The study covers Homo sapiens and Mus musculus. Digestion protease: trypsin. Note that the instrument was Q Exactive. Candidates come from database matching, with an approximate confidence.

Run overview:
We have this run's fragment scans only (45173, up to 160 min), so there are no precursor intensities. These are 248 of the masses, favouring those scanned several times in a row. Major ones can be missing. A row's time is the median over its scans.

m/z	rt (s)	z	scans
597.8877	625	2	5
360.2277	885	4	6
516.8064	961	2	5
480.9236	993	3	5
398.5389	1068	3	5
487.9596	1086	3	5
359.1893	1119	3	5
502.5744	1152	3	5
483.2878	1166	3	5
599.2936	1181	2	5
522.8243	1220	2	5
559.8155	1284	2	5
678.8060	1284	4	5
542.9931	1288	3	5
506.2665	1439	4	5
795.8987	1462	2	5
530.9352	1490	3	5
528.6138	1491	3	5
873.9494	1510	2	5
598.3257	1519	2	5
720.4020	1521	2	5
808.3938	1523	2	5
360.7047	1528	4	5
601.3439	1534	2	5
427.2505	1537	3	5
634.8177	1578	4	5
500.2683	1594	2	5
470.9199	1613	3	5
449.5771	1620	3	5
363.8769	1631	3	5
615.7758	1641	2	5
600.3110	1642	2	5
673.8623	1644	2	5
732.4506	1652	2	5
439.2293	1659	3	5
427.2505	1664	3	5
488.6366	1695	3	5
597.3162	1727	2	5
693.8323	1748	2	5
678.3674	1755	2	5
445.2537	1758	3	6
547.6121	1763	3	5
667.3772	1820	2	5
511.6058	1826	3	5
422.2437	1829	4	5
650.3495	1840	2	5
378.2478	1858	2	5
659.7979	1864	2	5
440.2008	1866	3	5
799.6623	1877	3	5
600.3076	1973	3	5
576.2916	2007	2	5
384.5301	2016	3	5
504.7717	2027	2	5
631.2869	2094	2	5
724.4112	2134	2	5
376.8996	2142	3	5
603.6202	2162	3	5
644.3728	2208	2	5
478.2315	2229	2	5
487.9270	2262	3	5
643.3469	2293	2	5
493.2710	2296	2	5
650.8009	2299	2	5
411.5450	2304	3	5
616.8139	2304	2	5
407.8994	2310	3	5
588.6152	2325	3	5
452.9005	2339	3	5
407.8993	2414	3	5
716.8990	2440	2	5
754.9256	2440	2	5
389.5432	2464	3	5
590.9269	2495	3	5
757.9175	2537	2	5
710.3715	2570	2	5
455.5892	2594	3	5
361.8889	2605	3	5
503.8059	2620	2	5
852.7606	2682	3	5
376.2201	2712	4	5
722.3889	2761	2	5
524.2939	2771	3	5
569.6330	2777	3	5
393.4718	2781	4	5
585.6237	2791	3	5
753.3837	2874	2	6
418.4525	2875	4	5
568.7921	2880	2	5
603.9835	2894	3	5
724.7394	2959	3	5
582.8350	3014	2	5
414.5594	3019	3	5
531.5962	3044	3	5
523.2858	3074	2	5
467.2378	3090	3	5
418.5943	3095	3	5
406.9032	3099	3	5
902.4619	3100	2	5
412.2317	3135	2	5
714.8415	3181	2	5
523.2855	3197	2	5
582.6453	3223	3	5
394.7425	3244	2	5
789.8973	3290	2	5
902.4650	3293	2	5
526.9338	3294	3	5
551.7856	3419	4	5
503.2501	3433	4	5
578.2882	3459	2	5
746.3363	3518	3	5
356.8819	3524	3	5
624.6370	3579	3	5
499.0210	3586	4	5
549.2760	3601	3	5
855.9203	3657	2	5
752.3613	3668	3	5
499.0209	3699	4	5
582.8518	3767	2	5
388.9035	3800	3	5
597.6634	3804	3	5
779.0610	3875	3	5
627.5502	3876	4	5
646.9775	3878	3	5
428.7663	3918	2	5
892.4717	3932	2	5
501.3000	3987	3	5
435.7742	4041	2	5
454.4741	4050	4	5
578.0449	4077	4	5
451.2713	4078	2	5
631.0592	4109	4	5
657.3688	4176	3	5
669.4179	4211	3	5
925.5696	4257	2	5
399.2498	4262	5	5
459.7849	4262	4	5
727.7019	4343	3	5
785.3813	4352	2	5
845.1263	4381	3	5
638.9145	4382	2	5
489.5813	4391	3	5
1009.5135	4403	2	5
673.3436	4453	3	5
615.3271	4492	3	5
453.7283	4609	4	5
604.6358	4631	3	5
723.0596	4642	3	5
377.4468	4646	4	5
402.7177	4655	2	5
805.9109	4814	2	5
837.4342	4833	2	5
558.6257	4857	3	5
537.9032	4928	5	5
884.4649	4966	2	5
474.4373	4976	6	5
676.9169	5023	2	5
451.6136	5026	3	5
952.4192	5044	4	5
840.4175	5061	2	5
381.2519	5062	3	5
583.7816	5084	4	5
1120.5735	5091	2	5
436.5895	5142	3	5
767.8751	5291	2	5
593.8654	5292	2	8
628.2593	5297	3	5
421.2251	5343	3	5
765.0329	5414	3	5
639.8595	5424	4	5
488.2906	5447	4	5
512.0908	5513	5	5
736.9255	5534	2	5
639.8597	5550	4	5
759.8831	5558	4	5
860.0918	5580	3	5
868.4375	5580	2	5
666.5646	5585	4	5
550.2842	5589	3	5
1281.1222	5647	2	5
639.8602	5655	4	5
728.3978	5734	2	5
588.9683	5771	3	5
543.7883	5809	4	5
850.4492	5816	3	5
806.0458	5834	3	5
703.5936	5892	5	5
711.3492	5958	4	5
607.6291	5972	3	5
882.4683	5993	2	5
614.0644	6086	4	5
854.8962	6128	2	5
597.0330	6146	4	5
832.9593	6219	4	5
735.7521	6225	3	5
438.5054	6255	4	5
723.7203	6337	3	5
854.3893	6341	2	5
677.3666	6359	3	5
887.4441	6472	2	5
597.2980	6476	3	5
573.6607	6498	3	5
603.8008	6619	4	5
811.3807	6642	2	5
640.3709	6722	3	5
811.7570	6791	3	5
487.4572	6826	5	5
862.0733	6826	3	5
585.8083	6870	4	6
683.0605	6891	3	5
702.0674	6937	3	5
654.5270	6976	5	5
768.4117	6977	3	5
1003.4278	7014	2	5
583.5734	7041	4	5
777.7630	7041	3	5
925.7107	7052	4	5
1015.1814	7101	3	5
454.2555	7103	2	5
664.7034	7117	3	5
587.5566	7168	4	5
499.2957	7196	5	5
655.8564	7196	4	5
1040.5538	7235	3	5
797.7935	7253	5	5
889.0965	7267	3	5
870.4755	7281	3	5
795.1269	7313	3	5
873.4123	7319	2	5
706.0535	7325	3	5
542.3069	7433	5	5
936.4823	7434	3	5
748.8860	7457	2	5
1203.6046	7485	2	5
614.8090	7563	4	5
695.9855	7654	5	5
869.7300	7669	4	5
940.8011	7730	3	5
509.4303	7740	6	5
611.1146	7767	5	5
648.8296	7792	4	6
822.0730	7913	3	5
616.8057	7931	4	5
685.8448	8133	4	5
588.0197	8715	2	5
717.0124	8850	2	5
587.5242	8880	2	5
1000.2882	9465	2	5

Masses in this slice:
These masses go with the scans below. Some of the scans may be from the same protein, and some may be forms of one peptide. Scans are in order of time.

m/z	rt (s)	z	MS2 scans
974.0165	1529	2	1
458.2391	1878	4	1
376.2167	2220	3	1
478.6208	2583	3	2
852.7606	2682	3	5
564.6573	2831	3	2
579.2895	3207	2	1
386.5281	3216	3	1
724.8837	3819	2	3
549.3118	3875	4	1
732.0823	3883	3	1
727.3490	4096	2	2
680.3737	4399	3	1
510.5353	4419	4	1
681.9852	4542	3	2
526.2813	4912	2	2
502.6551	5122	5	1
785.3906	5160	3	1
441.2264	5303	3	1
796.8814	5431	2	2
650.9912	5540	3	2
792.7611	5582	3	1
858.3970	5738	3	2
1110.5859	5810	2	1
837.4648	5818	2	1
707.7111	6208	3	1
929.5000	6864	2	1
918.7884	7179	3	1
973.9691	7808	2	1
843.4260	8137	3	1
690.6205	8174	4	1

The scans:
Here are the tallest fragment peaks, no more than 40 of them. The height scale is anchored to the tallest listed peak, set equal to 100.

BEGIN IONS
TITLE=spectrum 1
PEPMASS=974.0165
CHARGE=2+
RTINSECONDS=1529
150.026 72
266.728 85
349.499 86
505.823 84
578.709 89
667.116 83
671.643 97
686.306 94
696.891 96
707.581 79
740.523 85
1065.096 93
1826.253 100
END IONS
Fragment annotation: none
Candidate sequences: unassigned

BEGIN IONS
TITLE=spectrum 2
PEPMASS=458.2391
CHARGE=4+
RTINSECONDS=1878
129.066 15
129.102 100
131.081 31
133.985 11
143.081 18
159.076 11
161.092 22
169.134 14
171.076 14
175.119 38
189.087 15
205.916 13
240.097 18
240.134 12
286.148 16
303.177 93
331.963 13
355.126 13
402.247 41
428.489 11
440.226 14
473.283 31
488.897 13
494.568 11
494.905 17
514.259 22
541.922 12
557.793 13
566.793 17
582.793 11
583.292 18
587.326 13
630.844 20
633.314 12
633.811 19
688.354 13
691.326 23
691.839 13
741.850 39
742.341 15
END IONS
Fragment annotation: 175.119: y1 | 240.097: b2-H2O | 286.148: y2-NH3 | 303.177: y2 | 355.126: b3-H2O | 402.247: y3 | 473.283: y4 | 587.326: y5
Candidate sequences: {"EQDTKKEPVSTNAVQR": "probable, 90%"}

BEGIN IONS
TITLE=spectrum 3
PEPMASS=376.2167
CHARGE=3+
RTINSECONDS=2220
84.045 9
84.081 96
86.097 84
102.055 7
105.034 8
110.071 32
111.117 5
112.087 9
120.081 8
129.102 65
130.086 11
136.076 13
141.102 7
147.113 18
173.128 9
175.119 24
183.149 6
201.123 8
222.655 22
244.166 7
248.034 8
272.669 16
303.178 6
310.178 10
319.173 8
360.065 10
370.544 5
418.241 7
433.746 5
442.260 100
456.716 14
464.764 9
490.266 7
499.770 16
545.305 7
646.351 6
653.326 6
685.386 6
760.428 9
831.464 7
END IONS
Fragment annotation: 84.045: Imm-E-H2O | 84.081: Imm-K-NH3 | 86.097: Imm-L/I | 102.055: Imm-E | 112.087: Imm-R-NH3 | 175.119: y1 | 272.669: y5²⁺ | 370.544: prec-NH3³⁺ | 433.746: y8-NH3²⁺ | 442.260: y8²⁺ | 499.770: y9²⁺
Candidate sequences: {"KDPLEGRVGR": "favoured, 80%"}

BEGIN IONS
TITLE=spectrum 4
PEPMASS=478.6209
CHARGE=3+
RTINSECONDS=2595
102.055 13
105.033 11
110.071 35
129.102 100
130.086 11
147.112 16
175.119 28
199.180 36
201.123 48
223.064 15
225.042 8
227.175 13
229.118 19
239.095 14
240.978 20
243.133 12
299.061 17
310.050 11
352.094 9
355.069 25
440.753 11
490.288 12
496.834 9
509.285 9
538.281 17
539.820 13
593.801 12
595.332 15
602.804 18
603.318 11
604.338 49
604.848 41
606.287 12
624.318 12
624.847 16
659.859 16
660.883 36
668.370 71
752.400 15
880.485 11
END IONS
Fragment annotation: 102.055: Imm-E | 110.071: Imm-H | 129.102: y1-H2O | 130.086: y1-NH3 | 147.112: y1 | 199.180: a2 | 227.175: b2 | 440.753: y8²⁺ | 490.288: y9²⁺ | 509.285: y5 | 539.820: y10²⁺ | 595.332: y11-H2O²⁺ | 604.338: y11²⁺ | 660.883: y12²⁺ | 752.400: y7 | 880.485: y8
Candidate sequences: {"ILEVVKDKAGPHK": "secure, 99%"}

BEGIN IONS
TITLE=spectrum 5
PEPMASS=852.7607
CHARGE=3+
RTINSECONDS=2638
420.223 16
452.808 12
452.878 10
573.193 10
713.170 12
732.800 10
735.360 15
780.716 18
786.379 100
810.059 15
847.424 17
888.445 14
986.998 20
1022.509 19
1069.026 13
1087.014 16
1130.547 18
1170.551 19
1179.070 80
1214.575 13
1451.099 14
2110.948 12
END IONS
Fragment annotation: 420.223: y4 | 786.379: y21³⁺ | 810.059: y22³⁺ | 888.445: y8 | 986.998: y17²⁺ | 1022.509: y18²⁺ | 1069.026: b19²⁺ | 1087.014: y19²⁺ | 1130.547: y20²⁺ | 1170.551: y21-NH3²⁺ | 1179.070: y21²⁺ | 1214.575: y22²⁺
Candidate sequences: {"KAPSEASAQEQREKQPLEESASR": "probable, 90%"}

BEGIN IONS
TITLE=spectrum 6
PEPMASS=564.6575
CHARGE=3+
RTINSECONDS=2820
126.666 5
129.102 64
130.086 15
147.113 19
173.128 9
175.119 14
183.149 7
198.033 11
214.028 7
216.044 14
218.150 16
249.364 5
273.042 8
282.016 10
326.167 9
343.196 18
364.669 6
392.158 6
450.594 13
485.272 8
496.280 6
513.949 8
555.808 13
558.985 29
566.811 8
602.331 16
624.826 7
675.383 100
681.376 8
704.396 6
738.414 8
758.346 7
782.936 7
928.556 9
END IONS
Fragment annotation: 129.102: y1-H2O | 130.086: y1-NH3 | 147.113: y1 | 218.150: y2 | 326.167: b3-NH3 | 343.196: b3 | 450.594: y12³⁺ | 558.985: prec-NH3³⁺ | 624.826: b11²⁺ | 675.383: y12²⁺ | 681.376: b12²⁺
Candidate sequences: {"KVDPRKDAHSNLLAK": "probable, 90%"}

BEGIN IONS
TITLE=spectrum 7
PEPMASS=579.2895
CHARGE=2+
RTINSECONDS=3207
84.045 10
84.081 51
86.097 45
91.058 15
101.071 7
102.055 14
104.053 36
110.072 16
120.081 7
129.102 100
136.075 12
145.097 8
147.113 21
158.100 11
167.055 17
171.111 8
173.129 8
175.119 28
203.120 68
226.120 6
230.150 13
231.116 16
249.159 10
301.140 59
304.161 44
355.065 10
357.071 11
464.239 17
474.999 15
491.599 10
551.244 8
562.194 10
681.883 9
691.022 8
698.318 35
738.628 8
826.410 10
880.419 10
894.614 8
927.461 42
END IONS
Fragment annotation: 84.045: Imm-E-H2O | 84.081: Imm-K-NH3 | 102.055: Imm-E | 104.053: Imm-M | 120.081: Imm-F | 129.102: y1-H2O | 147.113: y1 | 203.120: a2 | 231.116: b2 | 464.239: y8²⁺ | 551.244: y5 | 698.318: y6 | 826.410: y7 | 927.461: y8
Candidate sequences: {"MVTKFGMSEK": "secure, 99%"}

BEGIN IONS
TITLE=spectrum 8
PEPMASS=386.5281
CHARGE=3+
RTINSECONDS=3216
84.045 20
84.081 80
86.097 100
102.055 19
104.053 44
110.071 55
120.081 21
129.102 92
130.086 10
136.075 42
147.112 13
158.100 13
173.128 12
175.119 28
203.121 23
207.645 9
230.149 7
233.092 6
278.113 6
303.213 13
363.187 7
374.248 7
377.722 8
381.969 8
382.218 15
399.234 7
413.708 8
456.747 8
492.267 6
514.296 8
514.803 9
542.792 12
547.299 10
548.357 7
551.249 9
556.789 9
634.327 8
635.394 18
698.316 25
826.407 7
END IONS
The same neutral mass as scan 7, at another charge and at about the same time. Recurring here: that scan's y1, y5, y6 and y7.
Fragment annotation: 84.045: Imm-E-H2O | 84.081: Imm-K-NH3 | 102.055: Imm-E | 104.053: Imm-M | 120.081: Imm-F | 129.102: y1-H2O | 130.086: y1-NH3 | 147.112: y1 | 203.121: a2 | 363.187: y3 | 413.708: y7²⁺ | 551.249: y5 | 698.316: y6 | 826.407: y7
Candidate sequences: {"MVTKFGMSEK": "secure, 99%"}

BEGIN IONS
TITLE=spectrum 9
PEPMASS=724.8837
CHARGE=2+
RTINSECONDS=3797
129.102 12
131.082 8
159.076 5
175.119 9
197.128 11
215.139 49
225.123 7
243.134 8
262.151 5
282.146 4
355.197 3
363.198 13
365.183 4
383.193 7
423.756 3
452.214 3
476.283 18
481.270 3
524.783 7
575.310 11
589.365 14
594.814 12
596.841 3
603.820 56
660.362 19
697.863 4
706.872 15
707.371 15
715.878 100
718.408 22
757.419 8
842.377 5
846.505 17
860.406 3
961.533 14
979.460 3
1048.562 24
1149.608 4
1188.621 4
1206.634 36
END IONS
Fragment annotation: 131.082: GT-CO internal | 159.076: GT internal | 175.119: y1 | 215.139: a2 | 225.123: b2-H2O | 243.134: b2 | 262.151: y2 | 282.146: b3-H2O | 363.198: y3 | 383.193: b4-H2O | 423.756: y7²⁺ | 476.283: y4 | 481.270: y8²⁺ | 524.783: y9²⁺ | 575.310: y10²⁺ | 589.365: y5 | 594.814: y11-H2O²⁺ | 603.820: y11²⁺ | 660.362: y12²⁺ | 715.878: prec-H2O²⁺ | 718.408: y6 | 846.505: y7 | 860.406: b8 | 961.533: y8 | 1048.562: y9 | 1149.608: y10 | 1188.621: y11-H2O | 1206.634: y11
Candidate sequences: {"EIGTSDKEILTSR": "secure, 99%"}

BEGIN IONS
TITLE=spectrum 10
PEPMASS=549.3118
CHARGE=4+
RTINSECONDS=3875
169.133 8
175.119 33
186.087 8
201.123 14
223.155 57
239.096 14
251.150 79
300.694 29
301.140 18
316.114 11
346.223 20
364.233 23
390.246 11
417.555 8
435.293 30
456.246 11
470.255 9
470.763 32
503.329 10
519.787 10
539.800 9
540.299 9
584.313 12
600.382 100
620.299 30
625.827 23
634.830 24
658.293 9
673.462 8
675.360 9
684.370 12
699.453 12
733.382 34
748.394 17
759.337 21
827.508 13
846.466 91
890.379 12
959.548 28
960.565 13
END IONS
Fragment annotation: 175.119: y1 | 201.123: TV internal | 300.694: y5²⁺ | 390.246: y3 | 470.255: b9²⁺ | 503.329: y4 | 519.787: b10²⁺ | 584.313: b11²⁺ | 600.382: y5 | 625.827: b12-H2O²⁺ | 634.830: b12²⁺ | 675.360: b13-H2O²⁺ | 684.370: b13²⁺ | 699.453: y6 | 748.394: b14²⁺ | 827.508: y7 | 846.466: b16²⁺
Candidate sequences: {"ASRKENGPVVETVQVPLSKR": "secure, 99%"}
Likely interfering peptide: HLLIGVSSDR [z=2] - 251.150: b2 | 364.233: b3 | 620.299: y6 | 733.382: y7 | 959.548: y9

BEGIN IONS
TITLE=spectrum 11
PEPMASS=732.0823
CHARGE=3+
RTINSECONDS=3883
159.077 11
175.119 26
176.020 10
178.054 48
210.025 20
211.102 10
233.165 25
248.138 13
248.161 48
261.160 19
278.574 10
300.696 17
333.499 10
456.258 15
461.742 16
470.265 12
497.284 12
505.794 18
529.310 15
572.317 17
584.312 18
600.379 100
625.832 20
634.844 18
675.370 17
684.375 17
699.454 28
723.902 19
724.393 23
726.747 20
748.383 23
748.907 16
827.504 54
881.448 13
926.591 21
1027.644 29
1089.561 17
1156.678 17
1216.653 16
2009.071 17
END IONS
The same neutral mass as scan 10, at another charge and at about the same time. Recurring here: that scan's b12²⁺, b13²⁺, b14²⁺, y1, y5, y5²⁺, y6 and y7.
Fragment annotation: 159.077: b2 | 175.119: y1 | 300.696: y5²⁺ | 461.742: b9-NH3²⁺ | 505.794: y9-NH3²⁺ | 572.317: b5 | 584.312: b11²⁺ | 600.379: y5 | 625.832: b12-H2O²⁺ | 634.844: b12²⁺ | 675.370: b13-H2O²⁺ | 684.375: b13²⁺ | 699.454: y6 | 748.383: b14²⁺ | 827.504: y7 | 926.591: y8 | 1027.644: y9 | 1156.678: y10
Candidate sequences: {"ASRKENGPVVETVQVPLSKR": "probable, 90%"}

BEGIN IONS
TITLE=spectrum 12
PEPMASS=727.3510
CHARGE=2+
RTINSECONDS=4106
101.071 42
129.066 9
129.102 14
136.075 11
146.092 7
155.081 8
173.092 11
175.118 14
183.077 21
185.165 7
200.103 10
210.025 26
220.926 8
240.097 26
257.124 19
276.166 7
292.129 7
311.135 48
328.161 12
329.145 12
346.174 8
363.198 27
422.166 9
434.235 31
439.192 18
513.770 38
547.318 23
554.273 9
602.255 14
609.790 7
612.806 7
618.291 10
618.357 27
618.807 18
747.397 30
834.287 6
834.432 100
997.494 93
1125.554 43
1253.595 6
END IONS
Fragment annotation: 101.071: Imm-Q | 136.075: Imm-Y | 173.092: a2 | 175.118: y1 | 183.077: b2-H2O | 200.103: AQ internal | 257.124: QQ internal | 276.166: y2 | 292.129: QY internal | 311.135: b3-H2O | 328.161: AQQ internal | 329.145: b3 | 346.174: y3-NH3 | 363.198: y3 | 434.235: y4 | 439.192: b4-H2O | 547.318: y5 | 554.273: y10-H2O²⁺ | 602.255: b5-H2O | 618.357: y6 | 747.397: y7 | 834.432: y8 | 997.494: y9 | 1125.554: y10
Candidate sequences: {"EAQQYSEALASTR": "secure, 99%"}

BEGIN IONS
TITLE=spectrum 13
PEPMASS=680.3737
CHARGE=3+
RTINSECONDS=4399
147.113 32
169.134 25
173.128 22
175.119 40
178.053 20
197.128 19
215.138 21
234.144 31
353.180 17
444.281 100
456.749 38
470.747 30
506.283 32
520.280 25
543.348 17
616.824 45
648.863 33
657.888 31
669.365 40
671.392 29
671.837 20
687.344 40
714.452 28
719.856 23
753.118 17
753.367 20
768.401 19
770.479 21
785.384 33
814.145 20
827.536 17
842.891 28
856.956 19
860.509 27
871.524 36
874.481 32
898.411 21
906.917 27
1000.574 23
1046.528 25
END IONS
Fragment annotation: 147.113: y1 | 234.144: y2 | 444.281: y4 | 470.747: b9²⁺ | 520.280: b10²⁺ | 543.348: y5 | 687.344: b6 | 770.479: y7 | 871.524: y8 | 1000.574: y9
Candidate sequences: {"ASRKEN[Deamidated]GPVVETVQVPLSK": "probable, 95%"}

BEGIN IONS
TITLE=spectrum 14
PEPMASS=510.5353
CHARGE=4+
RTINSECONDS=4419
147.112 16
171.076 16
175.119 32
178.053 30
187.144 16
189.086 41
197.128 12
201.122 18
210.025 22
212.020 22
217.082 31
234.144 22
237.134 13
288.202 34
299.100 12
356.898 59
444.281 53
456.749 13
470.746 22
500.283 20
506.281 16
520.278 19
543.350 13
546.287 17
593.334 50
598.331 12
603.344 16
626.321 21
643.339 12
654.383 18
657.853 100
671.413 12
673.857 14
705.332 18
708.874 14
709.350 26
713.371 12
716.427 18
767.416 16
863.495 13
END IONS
Same neutral mass as scan 13, in a different charge state and at about the same time. Shared peaks include that scan's b9²⁺, b10²⁺, y1, y2, y4 and y5.
Fragment annotation: 147.112: y1 | 234.144: y2 | 444.281: y4 | 470.746: b9²⁺ | 506.281: prec-NH3⁴⁺ | 520.278: b10²⁺ | 543.350: y5 | 626.321: b12-H2O²⁺ | 654.383: y6-NH3 | 671.413: y6
Candidate sequences: {"ASRKEN[Deamidated]GPVVETVQVPLSK": "favoured, 80%"}

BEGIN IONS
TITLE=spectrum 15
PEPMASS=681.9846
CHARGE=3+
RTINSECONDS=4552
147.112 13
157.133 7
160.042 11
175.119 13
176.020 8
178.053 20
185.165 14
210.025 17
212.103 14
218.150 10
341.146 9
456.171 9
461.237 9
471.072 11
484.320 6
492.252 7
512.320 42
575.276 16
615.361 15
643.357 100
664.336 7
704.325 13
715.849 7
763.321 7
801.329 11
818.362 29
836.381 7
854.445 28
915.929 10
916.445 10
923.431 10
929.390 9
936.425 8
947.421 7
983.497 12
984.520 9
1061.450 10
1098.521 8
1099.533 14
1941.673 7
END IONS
Fragment annotation: 147.112: y1 | 212.103: PN internal | 218.150: y2 | 341.146: PNE internal | 456.171: PNED internal | 461.237: y4 | 492.252: b8²⁺ | 512.320: b4 | 575.276: y5 | 615.361: a5 | 643.357: b5 | 704.325: y6 | 801.329: y7-NH3 | 818.362: y7 | 854.445: b7 | 929.390: y8-NH3 | 983.497: b8 | 1061.450: y9 | 1098.521: b9
Candidate sequences: {"LRLEMPNEDQNENNEAK": "secure, 99%"}

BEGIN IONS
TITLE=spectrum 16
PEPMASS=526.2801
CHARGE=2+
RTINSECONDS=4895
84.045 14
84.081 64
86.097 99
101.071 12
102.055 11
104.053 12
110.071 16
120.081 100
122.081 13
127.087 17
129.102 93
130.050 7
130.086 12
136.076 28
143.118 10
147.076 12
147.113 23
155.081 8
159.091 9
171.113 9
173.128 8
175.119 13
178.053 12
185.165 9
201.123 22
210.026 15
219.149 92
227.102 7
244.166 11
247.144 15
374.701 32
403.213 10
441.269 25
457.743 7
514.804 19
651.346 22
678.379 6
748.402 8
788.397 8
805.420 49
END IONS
Fragment annotation: 84.081: Imm-K-NH3 | 86.097: Imm-L/I | 120.081: Imm-F | 127.087: GP-CO internal | 129.102: y1-H2O | 130.086: y1-NH3 | 136.076: Imm-Y | 147.113: y1 | 155.081: GP internal | 219.149: a2 | 247.144: b2 | 374.701: y7²⁺ | 403.213: y8²⁺ | 651.346: y6 | 748.402: y7 | 788.397: y8-NH3 | 805.420: y8
Candidate sequences: {"FVGPGGYNLK": "probable, 90%"}

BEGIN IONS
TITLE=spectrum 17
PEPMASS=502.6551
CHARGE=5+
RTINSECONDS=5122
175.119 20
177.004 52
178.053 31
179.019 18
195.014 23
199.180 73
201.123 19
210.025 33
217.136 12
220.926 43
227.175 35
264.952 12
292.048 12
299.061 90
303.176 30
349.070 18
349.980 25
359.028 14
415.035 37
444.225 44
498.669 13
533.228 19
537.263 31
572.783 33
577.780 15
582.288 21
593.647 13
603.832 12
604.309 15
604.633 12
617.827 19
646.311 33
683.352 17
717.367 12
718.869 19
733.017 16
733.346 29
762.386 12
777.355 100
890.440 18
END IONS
Fragment annotation: 175.119: y1 | 444.225: y7²⁺ | 537.263: y8²⁺ | 572.783: y9²⁺ | 604.309: y14³⁺ | 617.827: b11²⁺ | 683.352: b12²⁺ | 718.869: b13²⁺ | 733.017: y18³⁺ | 733.346: y18³⁺ isotope
Candidate sequences: {"ALKDAAEHRELMAWNQAENRR": "probable, 90%"}

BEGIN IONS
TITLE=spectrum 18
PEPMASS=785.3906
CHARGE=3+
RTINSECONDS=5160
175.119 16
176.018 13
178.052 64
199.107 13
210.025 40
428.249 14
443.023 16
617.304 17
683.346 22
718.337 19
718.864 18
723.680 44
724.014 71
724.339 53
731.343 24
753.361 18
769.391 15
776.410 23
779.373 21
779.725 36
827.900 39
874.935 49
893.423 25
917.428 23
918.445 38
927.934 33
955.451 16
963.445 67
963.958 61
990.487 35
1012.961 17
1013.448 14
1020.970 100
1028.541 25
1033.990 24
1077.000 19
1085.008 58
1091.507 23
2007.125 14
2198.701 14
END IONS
Fragment annotation: 175.119: y1 | 428.249: b4 | 617.304: y5 | 683.346: b12²⁺ | 718.864: b13²⁺ | 723.680: y18³⁺ | 724.014: y18³⁺ isotope | 731.343: y6 | 779.373: prec-NH3³⁺ | 827.900: y13²⁺ | 917.428: y7 | 927.934: y15²⁺ | 963.445: y16²⁺ | 1020.970: y17²⁺ | 1085.008: y18²⁺
Candidate sequences: {"ALKDAAEHRELMAWNQAENR as its M+1 isotope": "secure, 99%"}

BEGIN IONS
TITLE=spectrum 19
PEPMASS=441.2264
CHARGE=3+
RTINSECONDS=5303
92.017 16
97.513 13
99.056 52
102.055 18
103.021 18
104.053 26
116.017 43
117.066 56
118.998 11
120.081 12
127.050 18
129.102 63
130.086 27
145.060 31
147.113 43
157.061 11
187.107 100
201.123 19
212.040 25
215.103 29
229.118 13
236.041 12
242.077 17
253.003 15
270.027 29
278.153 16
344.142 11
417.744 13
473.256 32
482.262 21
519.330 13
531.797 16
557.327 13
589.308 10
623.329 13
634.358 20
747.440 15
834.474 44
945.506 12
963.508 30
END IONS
Fragment annotation: 102.055: Imm-E | 104.053: Imm-M | 117.066: a2 | 127.050: b2-H2O | 129.102: y1-H2O | 130.086: y1-NH3 | 145.060: b2 | 147.113: y1 | 187.107: DV-CO internal | 201.123: SL internal | 215.103: DV internal | 229.118: VE internal | 242.077: b3-H2O | 278.153: y2 | 344.142: DVE internal | 417.744: y7²⁺ | 473.256: y8-H2O²⁺ | 482.262: y8²⁺ | 519.330: y4 | 531.797: y9²⁺ | 589.308: y10²⁺ | 634.358: y5 | 747.440: y6 | 834.474: y7 | 945.506: y8-H2O | 963.508: y8
Candidate sequences: {"GSDVESLDKLMK": "secure, 99%"}

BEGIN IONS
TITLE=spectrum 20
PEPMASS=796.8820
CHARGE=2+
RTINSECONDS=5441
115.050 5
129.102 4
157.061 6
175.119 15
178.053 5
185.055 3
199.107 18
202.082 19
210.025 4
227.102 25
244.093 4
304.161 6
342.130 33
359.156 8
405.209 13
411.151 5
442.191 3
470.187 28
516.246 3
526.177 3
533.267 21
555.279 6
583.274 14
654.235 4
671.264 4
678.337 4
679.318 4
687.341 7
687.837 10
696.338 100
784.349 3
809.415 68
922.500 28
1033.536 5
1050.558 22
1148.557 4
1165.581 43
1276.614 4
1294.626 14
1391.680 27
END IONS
Fragment annotation: 175.119: y1 | 185.055: b2-NH3 | 199.107: PE-CO internal | 202.082: b2 | 227.102: PE internal | 244.093: DQ internal | 304.161: y2 | 342.130: PED internal | 359.156: QTE internal | 405.209: y3 | 411.151: b4-NH3 | 470.187: PEDQ internal | 516.246: y4-NH3 | 526.177: b5-NH3 | 533.267: y4 | 583.274: PEDQI internal | 654.235: b6-NH3 | 671.264: b6 | 687.341: y11-H2O²⁺ | 687.837: y11-NH3²⁺ | 696.338: y5 | 784.349: b7 | 809.415: y6 | 922.500: y7 | 1033.536: y8-NH3 | 1050.558: y8 | 1148.557: y9-NH3 | 1165.581: y9 | 1276.614: y10-H2O | 1294.626: y10 | 1391.680: y11
Candidate sequences: {"SNPEDQILYQTER": "secure, 99%"}

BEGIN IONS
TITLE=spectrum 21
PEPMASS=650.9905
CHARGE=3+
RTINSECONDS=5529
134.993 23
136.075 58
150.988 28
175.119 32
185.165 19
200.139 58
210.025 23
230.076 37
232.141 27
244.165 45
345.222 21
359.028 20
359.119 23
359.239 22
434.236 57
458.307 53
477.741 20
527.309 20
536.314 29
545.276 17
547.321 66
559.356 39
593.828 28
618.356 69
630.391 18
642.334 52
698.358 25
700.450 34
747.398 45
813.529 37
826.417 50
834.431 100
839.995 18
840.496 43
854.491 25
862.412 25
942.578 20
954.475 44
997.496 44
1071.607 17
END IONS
Compared with scan 12, the neutral mass is about 497.26 Da heavier. Recurring here: scan 12's y1, y4, y5, y6, y7, y8 and y9. Moved by the same mass: that scan's b3 to 826.417 (b7 here).
Fragment annotation: 136.075: Imm-Y | 175.119: y1 | 200.139: a2 | 434.236: y4 | 477.741: b8²⁺ | 547.321: y5 | 618.356: y6 | 698.358: b6 | 747.398: y7 | 826.417: b7 | 834.431: y8 | 954.475: b8 | 997.496: y9
Candidate sequences: {"NLNREAQQYSEALASTR": "secure, 99%"}
Likely interfering peptide: NDEELNKLLGR [z=2] - 230.076: b2 | 232.141: y2 | 345.222: y3 | 359.119: b3 | 458.307: y4 | 700.450: y6 | 813.529: y7 | 942.578: y8

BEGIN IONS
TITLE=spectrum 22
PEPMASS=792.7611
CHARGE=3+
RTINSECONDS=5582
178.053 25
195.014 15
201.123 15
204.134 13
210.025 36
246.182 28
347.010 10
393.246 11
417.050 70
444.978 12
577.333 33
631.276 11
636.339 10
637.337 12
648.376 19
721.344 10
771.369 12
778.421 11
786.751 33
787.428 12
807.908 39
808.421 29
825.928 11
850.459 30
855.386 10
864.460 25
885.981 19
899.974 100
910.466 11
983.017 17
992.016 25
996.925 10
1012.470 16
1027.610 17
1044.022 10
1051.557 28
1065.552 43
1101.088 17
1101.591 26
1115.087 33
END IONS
Fragment annotation: 246.182: y2 | 393.246: y3 | 577.333: y5 | 636.339: b11²⁺ | 648.376: y6 | 778.421: y14-H2O²⁺ | 786.751: prec-NH3³⁺ | 787.428: y14²⁺ | 807.908: b14²⁺ | 864.460: b15²⁺ | 899.974: b16²⁺ | 983.017: b18-H2O²⁺ | 992.016: b18²⁺ | 1065.552: b19²⁺ | 1101.088: y20-H2O²⁺ | 1101.591: y20-NH3²⁺ | 1115.087: b20²⁺
Candidate sequences: {"RLQSTSERLAETQNIAPSFVK as its M+1 isotope": "probable, 90%"}

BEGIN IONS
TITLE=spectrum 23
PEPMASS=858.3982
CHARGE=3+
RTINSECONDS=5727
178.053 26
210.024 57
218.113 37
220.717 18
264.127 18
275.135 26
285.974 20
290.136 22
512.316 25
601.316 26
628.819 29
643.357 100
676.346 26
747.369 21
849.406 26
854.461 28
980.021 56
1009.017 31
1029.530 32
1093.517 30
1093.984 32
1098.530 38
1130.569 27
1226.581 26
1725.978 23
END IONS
Against scan 15, this peptide measures about 529.24 Da heavier. Shared peaks include that scan's b4, b5, b7 and b9. Shifted by that mass: that scan's y1 to 676.346 (y6 here).
Fragment annotation: 218.113: y2 | 275.135: y3 | 512.316: b4 | 643.357: b5 | 676.346: y6 | 747.369: y7 | 854.461: b7 | 1098.530: b9 | 1226.581: b10
Candidate sequences: {"LRLEMPNEDQNENNEAKC[Carbamidomethyl]LGAQ": "probable, 90%"}

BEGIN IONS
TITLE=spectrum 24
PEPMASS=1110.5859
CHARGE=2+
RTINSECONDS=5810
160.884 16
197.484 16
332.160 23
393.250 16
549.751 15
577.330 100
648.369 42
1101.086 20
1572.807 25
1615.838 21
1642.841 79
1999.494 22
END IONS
Fragment annotation: 332.160: PSF internal | 393.250: y3 | 577.330: y5 | 648.369: y6 | 1101.086: prec-H2O²⁺ | 1642.841: b15
Candidate sequences: {"LQSTSERLAETQNIAPSFVK as its M+1 isotope": "uncertain, 60%"}

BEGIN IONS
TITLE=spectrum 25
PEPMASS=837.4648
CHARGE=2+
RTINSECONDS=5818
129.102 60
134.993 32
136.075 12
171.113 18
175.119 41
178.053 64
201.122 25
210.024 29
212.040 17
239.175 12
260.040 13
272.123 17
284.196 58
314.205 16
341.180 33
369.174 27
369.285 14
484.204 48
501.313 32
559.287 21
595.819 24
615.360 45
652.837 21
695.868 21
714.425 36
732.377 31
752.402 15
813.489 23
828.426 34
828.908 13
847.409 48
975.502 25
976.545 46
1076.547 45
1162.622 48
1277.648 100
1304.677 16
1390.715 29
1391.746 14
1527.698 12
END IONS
Fragment annotation: 129.102: y1-H2O | 136.075: Imm-Y | 171.113: b2 | 284.196: b3 | 501.313: y4 | 615.360: y5 | 695.868: y12²⁺ | 714.425: y6 | 752.402: y13²⁺ | 813.489: y7 | 976.545: y8 | 1162.622: y10 | 1277.648: y11 | 1390.715: y12
Candidate sequences: {"IGIIDGEYVVNPTRK": "secure, 99%"}

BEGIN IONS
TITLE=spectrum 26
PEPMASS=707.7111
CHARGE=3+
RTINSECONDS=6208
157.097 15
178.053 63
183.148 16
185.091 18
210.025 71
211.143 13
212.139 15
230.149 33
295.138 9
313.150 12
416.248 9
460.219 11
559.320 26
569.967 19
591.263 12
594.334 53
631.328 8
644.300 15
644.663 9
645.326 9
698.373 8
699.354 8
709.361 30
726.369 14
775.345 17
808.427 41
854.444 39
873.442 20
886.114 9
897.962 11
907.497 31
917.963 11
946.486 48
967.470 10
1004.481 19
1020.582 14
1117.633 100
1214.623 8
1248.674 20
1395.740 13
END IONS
Fragment annotation: 157.097: PS-CO internal | 183.148: PL-CO internal | 185.091: PS internal | 211.143: PL internal | 212.139: b2-H2O | 230.149: b2 | 295.138: PSQ-H2O internal | 313.150: PSQ internal | 460.219: PSQF internal | 559.320: y9²⁺ | 594.334: y4 | 631.328: y16³⁺ | 644.300: PSPSQF internal | 698.373: y11²⁺ | 709.361: y5 | 726.369: b7 | 808.427: y6 | 854.444: y14²⁺ | 873.442: b8 | 897.962: y15²⁺ | 907.497: y7 | 946.486: y16²⁺ | 1004.481: b9 | 1020.582: y8 | 1117.633: y9 | 1214.623: b11 | 1248.674: y10 | 1395.740: y11
Candidate sequences: {"TKPSPSQFMPLVVDYRQK": "secure, 99%"}

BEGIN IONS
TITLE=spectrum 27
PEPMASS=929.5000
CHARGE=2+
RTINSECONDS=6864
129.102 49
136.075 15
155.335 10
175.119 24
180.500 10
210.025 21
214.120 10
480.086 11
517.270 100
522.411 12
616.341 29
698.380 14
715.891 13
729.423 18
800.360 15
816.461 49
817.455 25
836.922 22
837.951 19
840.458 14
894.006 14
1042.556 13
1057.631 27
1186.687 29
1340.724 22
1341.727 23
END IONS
Fragment annotation: 175.119: y1 | 517.270: y5 | 616.341: y6 | 729.423: y7 | 800.360: b8 | 816.461: y8 | 836.922: y16²⁺ | 1057.631: y10 | 1186.687: y11 | 1340.724: b13 | 1341.727: b13 isotope
Candidate sequences: {"ALGGEGWEKLSLVPSSAR as its M+1 isotope": "probable, 90%"}

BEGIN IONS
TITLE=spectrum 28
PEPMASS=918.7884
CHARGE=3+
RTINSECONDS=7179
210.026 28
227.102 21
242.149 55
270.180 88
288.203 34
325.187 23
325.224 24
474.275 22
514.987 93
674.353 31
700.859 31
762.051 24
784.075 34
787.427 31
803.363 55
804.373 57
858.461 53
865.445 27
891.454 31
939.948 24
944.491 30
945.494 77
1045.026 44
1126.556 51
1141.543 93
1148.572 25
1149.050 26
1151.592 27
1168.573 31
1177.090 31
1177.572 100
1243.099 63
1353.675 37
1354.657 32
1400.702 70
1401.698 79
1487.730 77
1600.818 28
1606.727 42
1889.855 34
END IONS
Fragment annotation: none
Candidate sequences: unknown

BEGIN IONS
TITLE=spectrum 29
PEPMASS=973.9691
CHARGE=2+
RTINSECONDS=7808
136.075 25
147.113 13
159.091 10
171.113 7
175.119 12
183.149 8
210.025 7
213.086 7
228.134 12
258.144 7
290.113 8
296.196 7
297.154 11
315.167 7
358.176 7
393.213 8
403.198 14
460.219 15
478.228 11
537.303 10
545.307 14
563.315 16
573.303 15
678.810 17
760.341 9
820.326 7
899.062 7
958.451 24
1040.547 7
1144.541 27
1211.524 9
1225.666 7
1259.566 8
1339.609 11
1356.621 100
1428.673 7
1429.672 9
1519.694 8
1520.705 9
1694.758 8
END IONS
Fragment annotation: 136.075: Imm-Y | 147.113: y1 | 159.091: Imm-W | 171.113: b2 | 213.086: PD internal | 228.134: QV internal | 258.144: LGS internal | 315.167: GLGS internal | 537.303: y4 | 573.303: b6-H2O | 678.810: y11²⁺ | 760.341: y12²⁺ | 1144.541: y9 | 1259.566: y10 | 1356.621: y11 | 1519.694: y12 | 1520.705: y12 isotope
Candidate sequences: {"LGLGSYPDWGSNYYQVK": "secure, 98%"}

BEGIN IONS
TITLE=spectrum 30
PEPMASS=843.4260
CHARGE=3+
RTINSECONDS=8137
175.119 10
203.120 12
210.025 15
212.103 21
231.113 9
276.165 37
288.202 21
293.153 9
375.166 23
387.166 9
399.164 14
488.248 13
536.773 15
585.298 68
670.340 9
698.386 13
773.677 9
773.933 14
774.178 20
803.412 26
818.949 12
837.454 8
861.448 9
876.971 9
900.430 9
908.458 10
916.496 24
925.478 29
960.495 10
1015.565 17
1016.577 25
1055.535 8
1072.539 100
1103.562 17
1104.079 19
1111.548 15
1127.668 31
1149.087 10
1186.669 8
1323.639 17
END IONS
Fragment annotation: 175.119: y1 | 212.103: PN internal | 276.165: y2 | 293.153: y5²⁺ | 375.166: PNY internal | 488.248: y4 | 536.773: y9²⁺ | 585.298: y5 | 698.386: y6 | 861.448: y7 | 908.458: b8-NH3 | 925.478: b8 | 1072.539: y9
Candidate sequences: {"MPIINNLEW[Oxidation]ETVPNYLPPDTR": "uncertain, 60%", "M[Oxidation]PIINNLEWETVPNYLPPDTR": "outside chance, 30%"}
Same sequence; the site is what is uncertain.

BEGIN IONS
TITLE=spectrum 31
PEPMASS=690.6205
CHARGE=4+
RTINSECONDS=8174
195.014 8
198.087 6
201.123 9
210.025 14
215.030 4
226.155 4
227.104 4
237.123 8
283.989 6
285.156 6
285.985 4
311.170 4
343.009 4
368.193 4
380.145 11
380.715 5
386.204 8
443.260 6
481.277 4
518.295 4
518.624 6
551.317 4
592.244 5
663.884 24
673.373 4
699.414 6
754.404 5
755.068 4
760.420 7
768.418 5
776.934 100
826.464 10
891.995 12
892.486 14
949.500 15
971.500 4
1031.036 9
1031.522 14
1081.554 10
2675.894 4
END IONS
Fragment annotation: 201.123: VT internal | 226.155: PK internal | 227.104: PE internal | 285.156: b3 | 368.193: b4-H2O | 380.145: TYD internal | 380.715: y7²⁺ | 386.204: b4 | 481.277: b5-H2O | 518.295: y14³⁺ | 518.624: y14³⁺ isotope | 551.317: y10²⁺ | 663.884: y12²⁺ | 699.414: b7 | 754.404: y20³⁺ | 760.420: y7 | 768.418: y14-NH3²⁺ | 776.934: y14²⁺ | 826.464: y15²⁺ | 891.995: y16²⁺ | 949.500: y17²⁺ | 971.500: y9-NH3 | 1031.036: y18²⁺ | 1081.554: y19²⁺
Candidate sequences: {"GINTLVTYDMVPEPKIIDAALRACR": "secure, 99%"}

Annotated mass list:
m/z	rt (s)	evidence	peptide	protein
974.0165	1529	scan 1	not assigned	-
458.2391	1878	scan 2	EQDTKKEPVSTNAVQR	RPUSD4
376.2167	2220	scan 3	KDPLEGRVGR (uncertain)	MLEC, if the peptide is right
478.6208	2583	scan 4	ILEVVKDKAGPHK	COX5A
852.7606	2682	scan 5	KAPSEASAQEQREKQPLEESASR	MRM3
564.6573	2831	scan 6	KVDPRKDAHSNLLAK	NIPSNAP2
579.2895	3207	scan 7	MVTKFGMSEK	YME1L1
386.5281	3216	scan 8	MVTKFGMSEK	YME1L1
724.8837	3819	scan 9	EIGTSDKEILTSR	PNPT1
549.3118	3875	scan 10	ASRKENGPVVETVQVPLSKR	PNPT1
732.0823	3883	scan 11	ASRKENGPVVETVQVPLSKR	PNPT1
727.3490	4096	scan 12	EAQQYSEALASTR	GLIPR2
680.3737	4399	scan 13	ASRKEN[Deamidated]GPVVETVQVPLSK	PNPT1
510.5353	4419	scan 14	ASRKEN[Deamidated]GPVVETVQVPLSK (uncertain)	PNPT1, if the peptide is right
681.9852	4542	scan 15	LRLEMPNEDQNENNEAK	RPUSD4
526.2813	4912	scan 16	FVGPGGYNLK	PNPT1
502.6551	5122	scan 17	ALKDAAEHRELMAWNQAENRR	MRPS26
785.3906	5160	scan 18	ALKDAAEHRELMAWNQAENR as its M+1 isotope	MRPS26
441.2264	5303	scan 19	GSDVESLDKLMK	YME1L1
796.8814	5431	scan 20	SNPEDQILYQTER	MLEC
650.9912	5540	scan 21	NLNREAQQYSEALASTR	GLIPR2
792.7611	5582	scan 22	RLQSTSERLAETQNIAPSFVK as its M+1 isotope	YME1L1
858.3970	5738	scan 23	LRLEMPNEDQNENNEAKC[Carbamidomethyl]LGAQ	RPUSD4
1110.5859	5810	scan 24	LQSTSERLAETQNIAPSFVK as its M+1 isotope (uncertain)	YME1L1, if the peptide is right
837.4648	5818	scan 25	IGIIDGEYVVNPTRK	PNPT1
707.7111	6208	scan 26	TKPSPSQFMPLVVDYRQK	PNPT1
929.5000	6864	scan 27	ALGGEGWEKLSLVPSSAR as its M+1 isotope	FLAD1
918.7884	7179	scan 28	not assigned	-
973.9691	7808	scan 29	LGLGSYPDWGSNYYQVK	FLAD1
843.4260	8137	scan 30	MPIINNLEW[Oxidation]ETVPNYLPPDTR (site uncertain)	MRM3
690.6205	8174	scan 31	GINTLVTYDMVPEPKIIDAALRACR	COX5A

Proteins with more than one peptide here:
- Scans 2, 15 and 23: 3 peptides of Pseudouridylate synthase RPUSD4, mitochondrial (RPUSD4, Q96CM3). These scans cover residues 56-71 and 356-377 of its 377 residues.
- Scans 4 and 31: 2 peptides of Cytochrome c oxidase subunit 5A, mitochondrial (COX5A, P20674). These scans cover residues 73-97 and 108-120 of its 150 residues.
- Scans 5 and 30: 2 peptides of rRNA methyltransferase 3, mitochondrial (MRM3, Q9HC36). These scans cover residues 60-82 and 263-283 of its 420 residues.
- Scans 7, 8, 19 and 22: 3 peptides of ATP-dependent zinc metalloprotease YME1L1 (YME1L1, Q96TA2). These scans cover residues 217-237, 245-256 and 688-697 of its 773 residues. Scan 24 may belong here too.
- Scans 9, 10, 11, 13, 16, 25 and 26: 6 peptides of Polyribonucleotide nucleotidyltransferase 1, mitochondrial (PNPT1, Q8TCS8). These scans cover residues 88-105, 120-132, 193-207, 598-617 and 620-629 of its 783 residues. Scan 14 may belong here too.
- Scans 12 and 21: 2 peptides of Golgi-associated plant pathogenesis-related protein 1 (GLIPR2, Q9H4G4). These scans cover residues 34-50 of its 154 residues.
- Scans 17 and 18: 2 peptides of Small ribosomal subunit protein mS26 (MRPS26, Q9BYN8). These scans cover residues 95-115 of its 205 residues.
- Scans 27 and 29: 2 peptides of FAD synthase (FLAD1, Q8NFF5). These scans cover residues 211-228 and 308-324 of its 587 residues.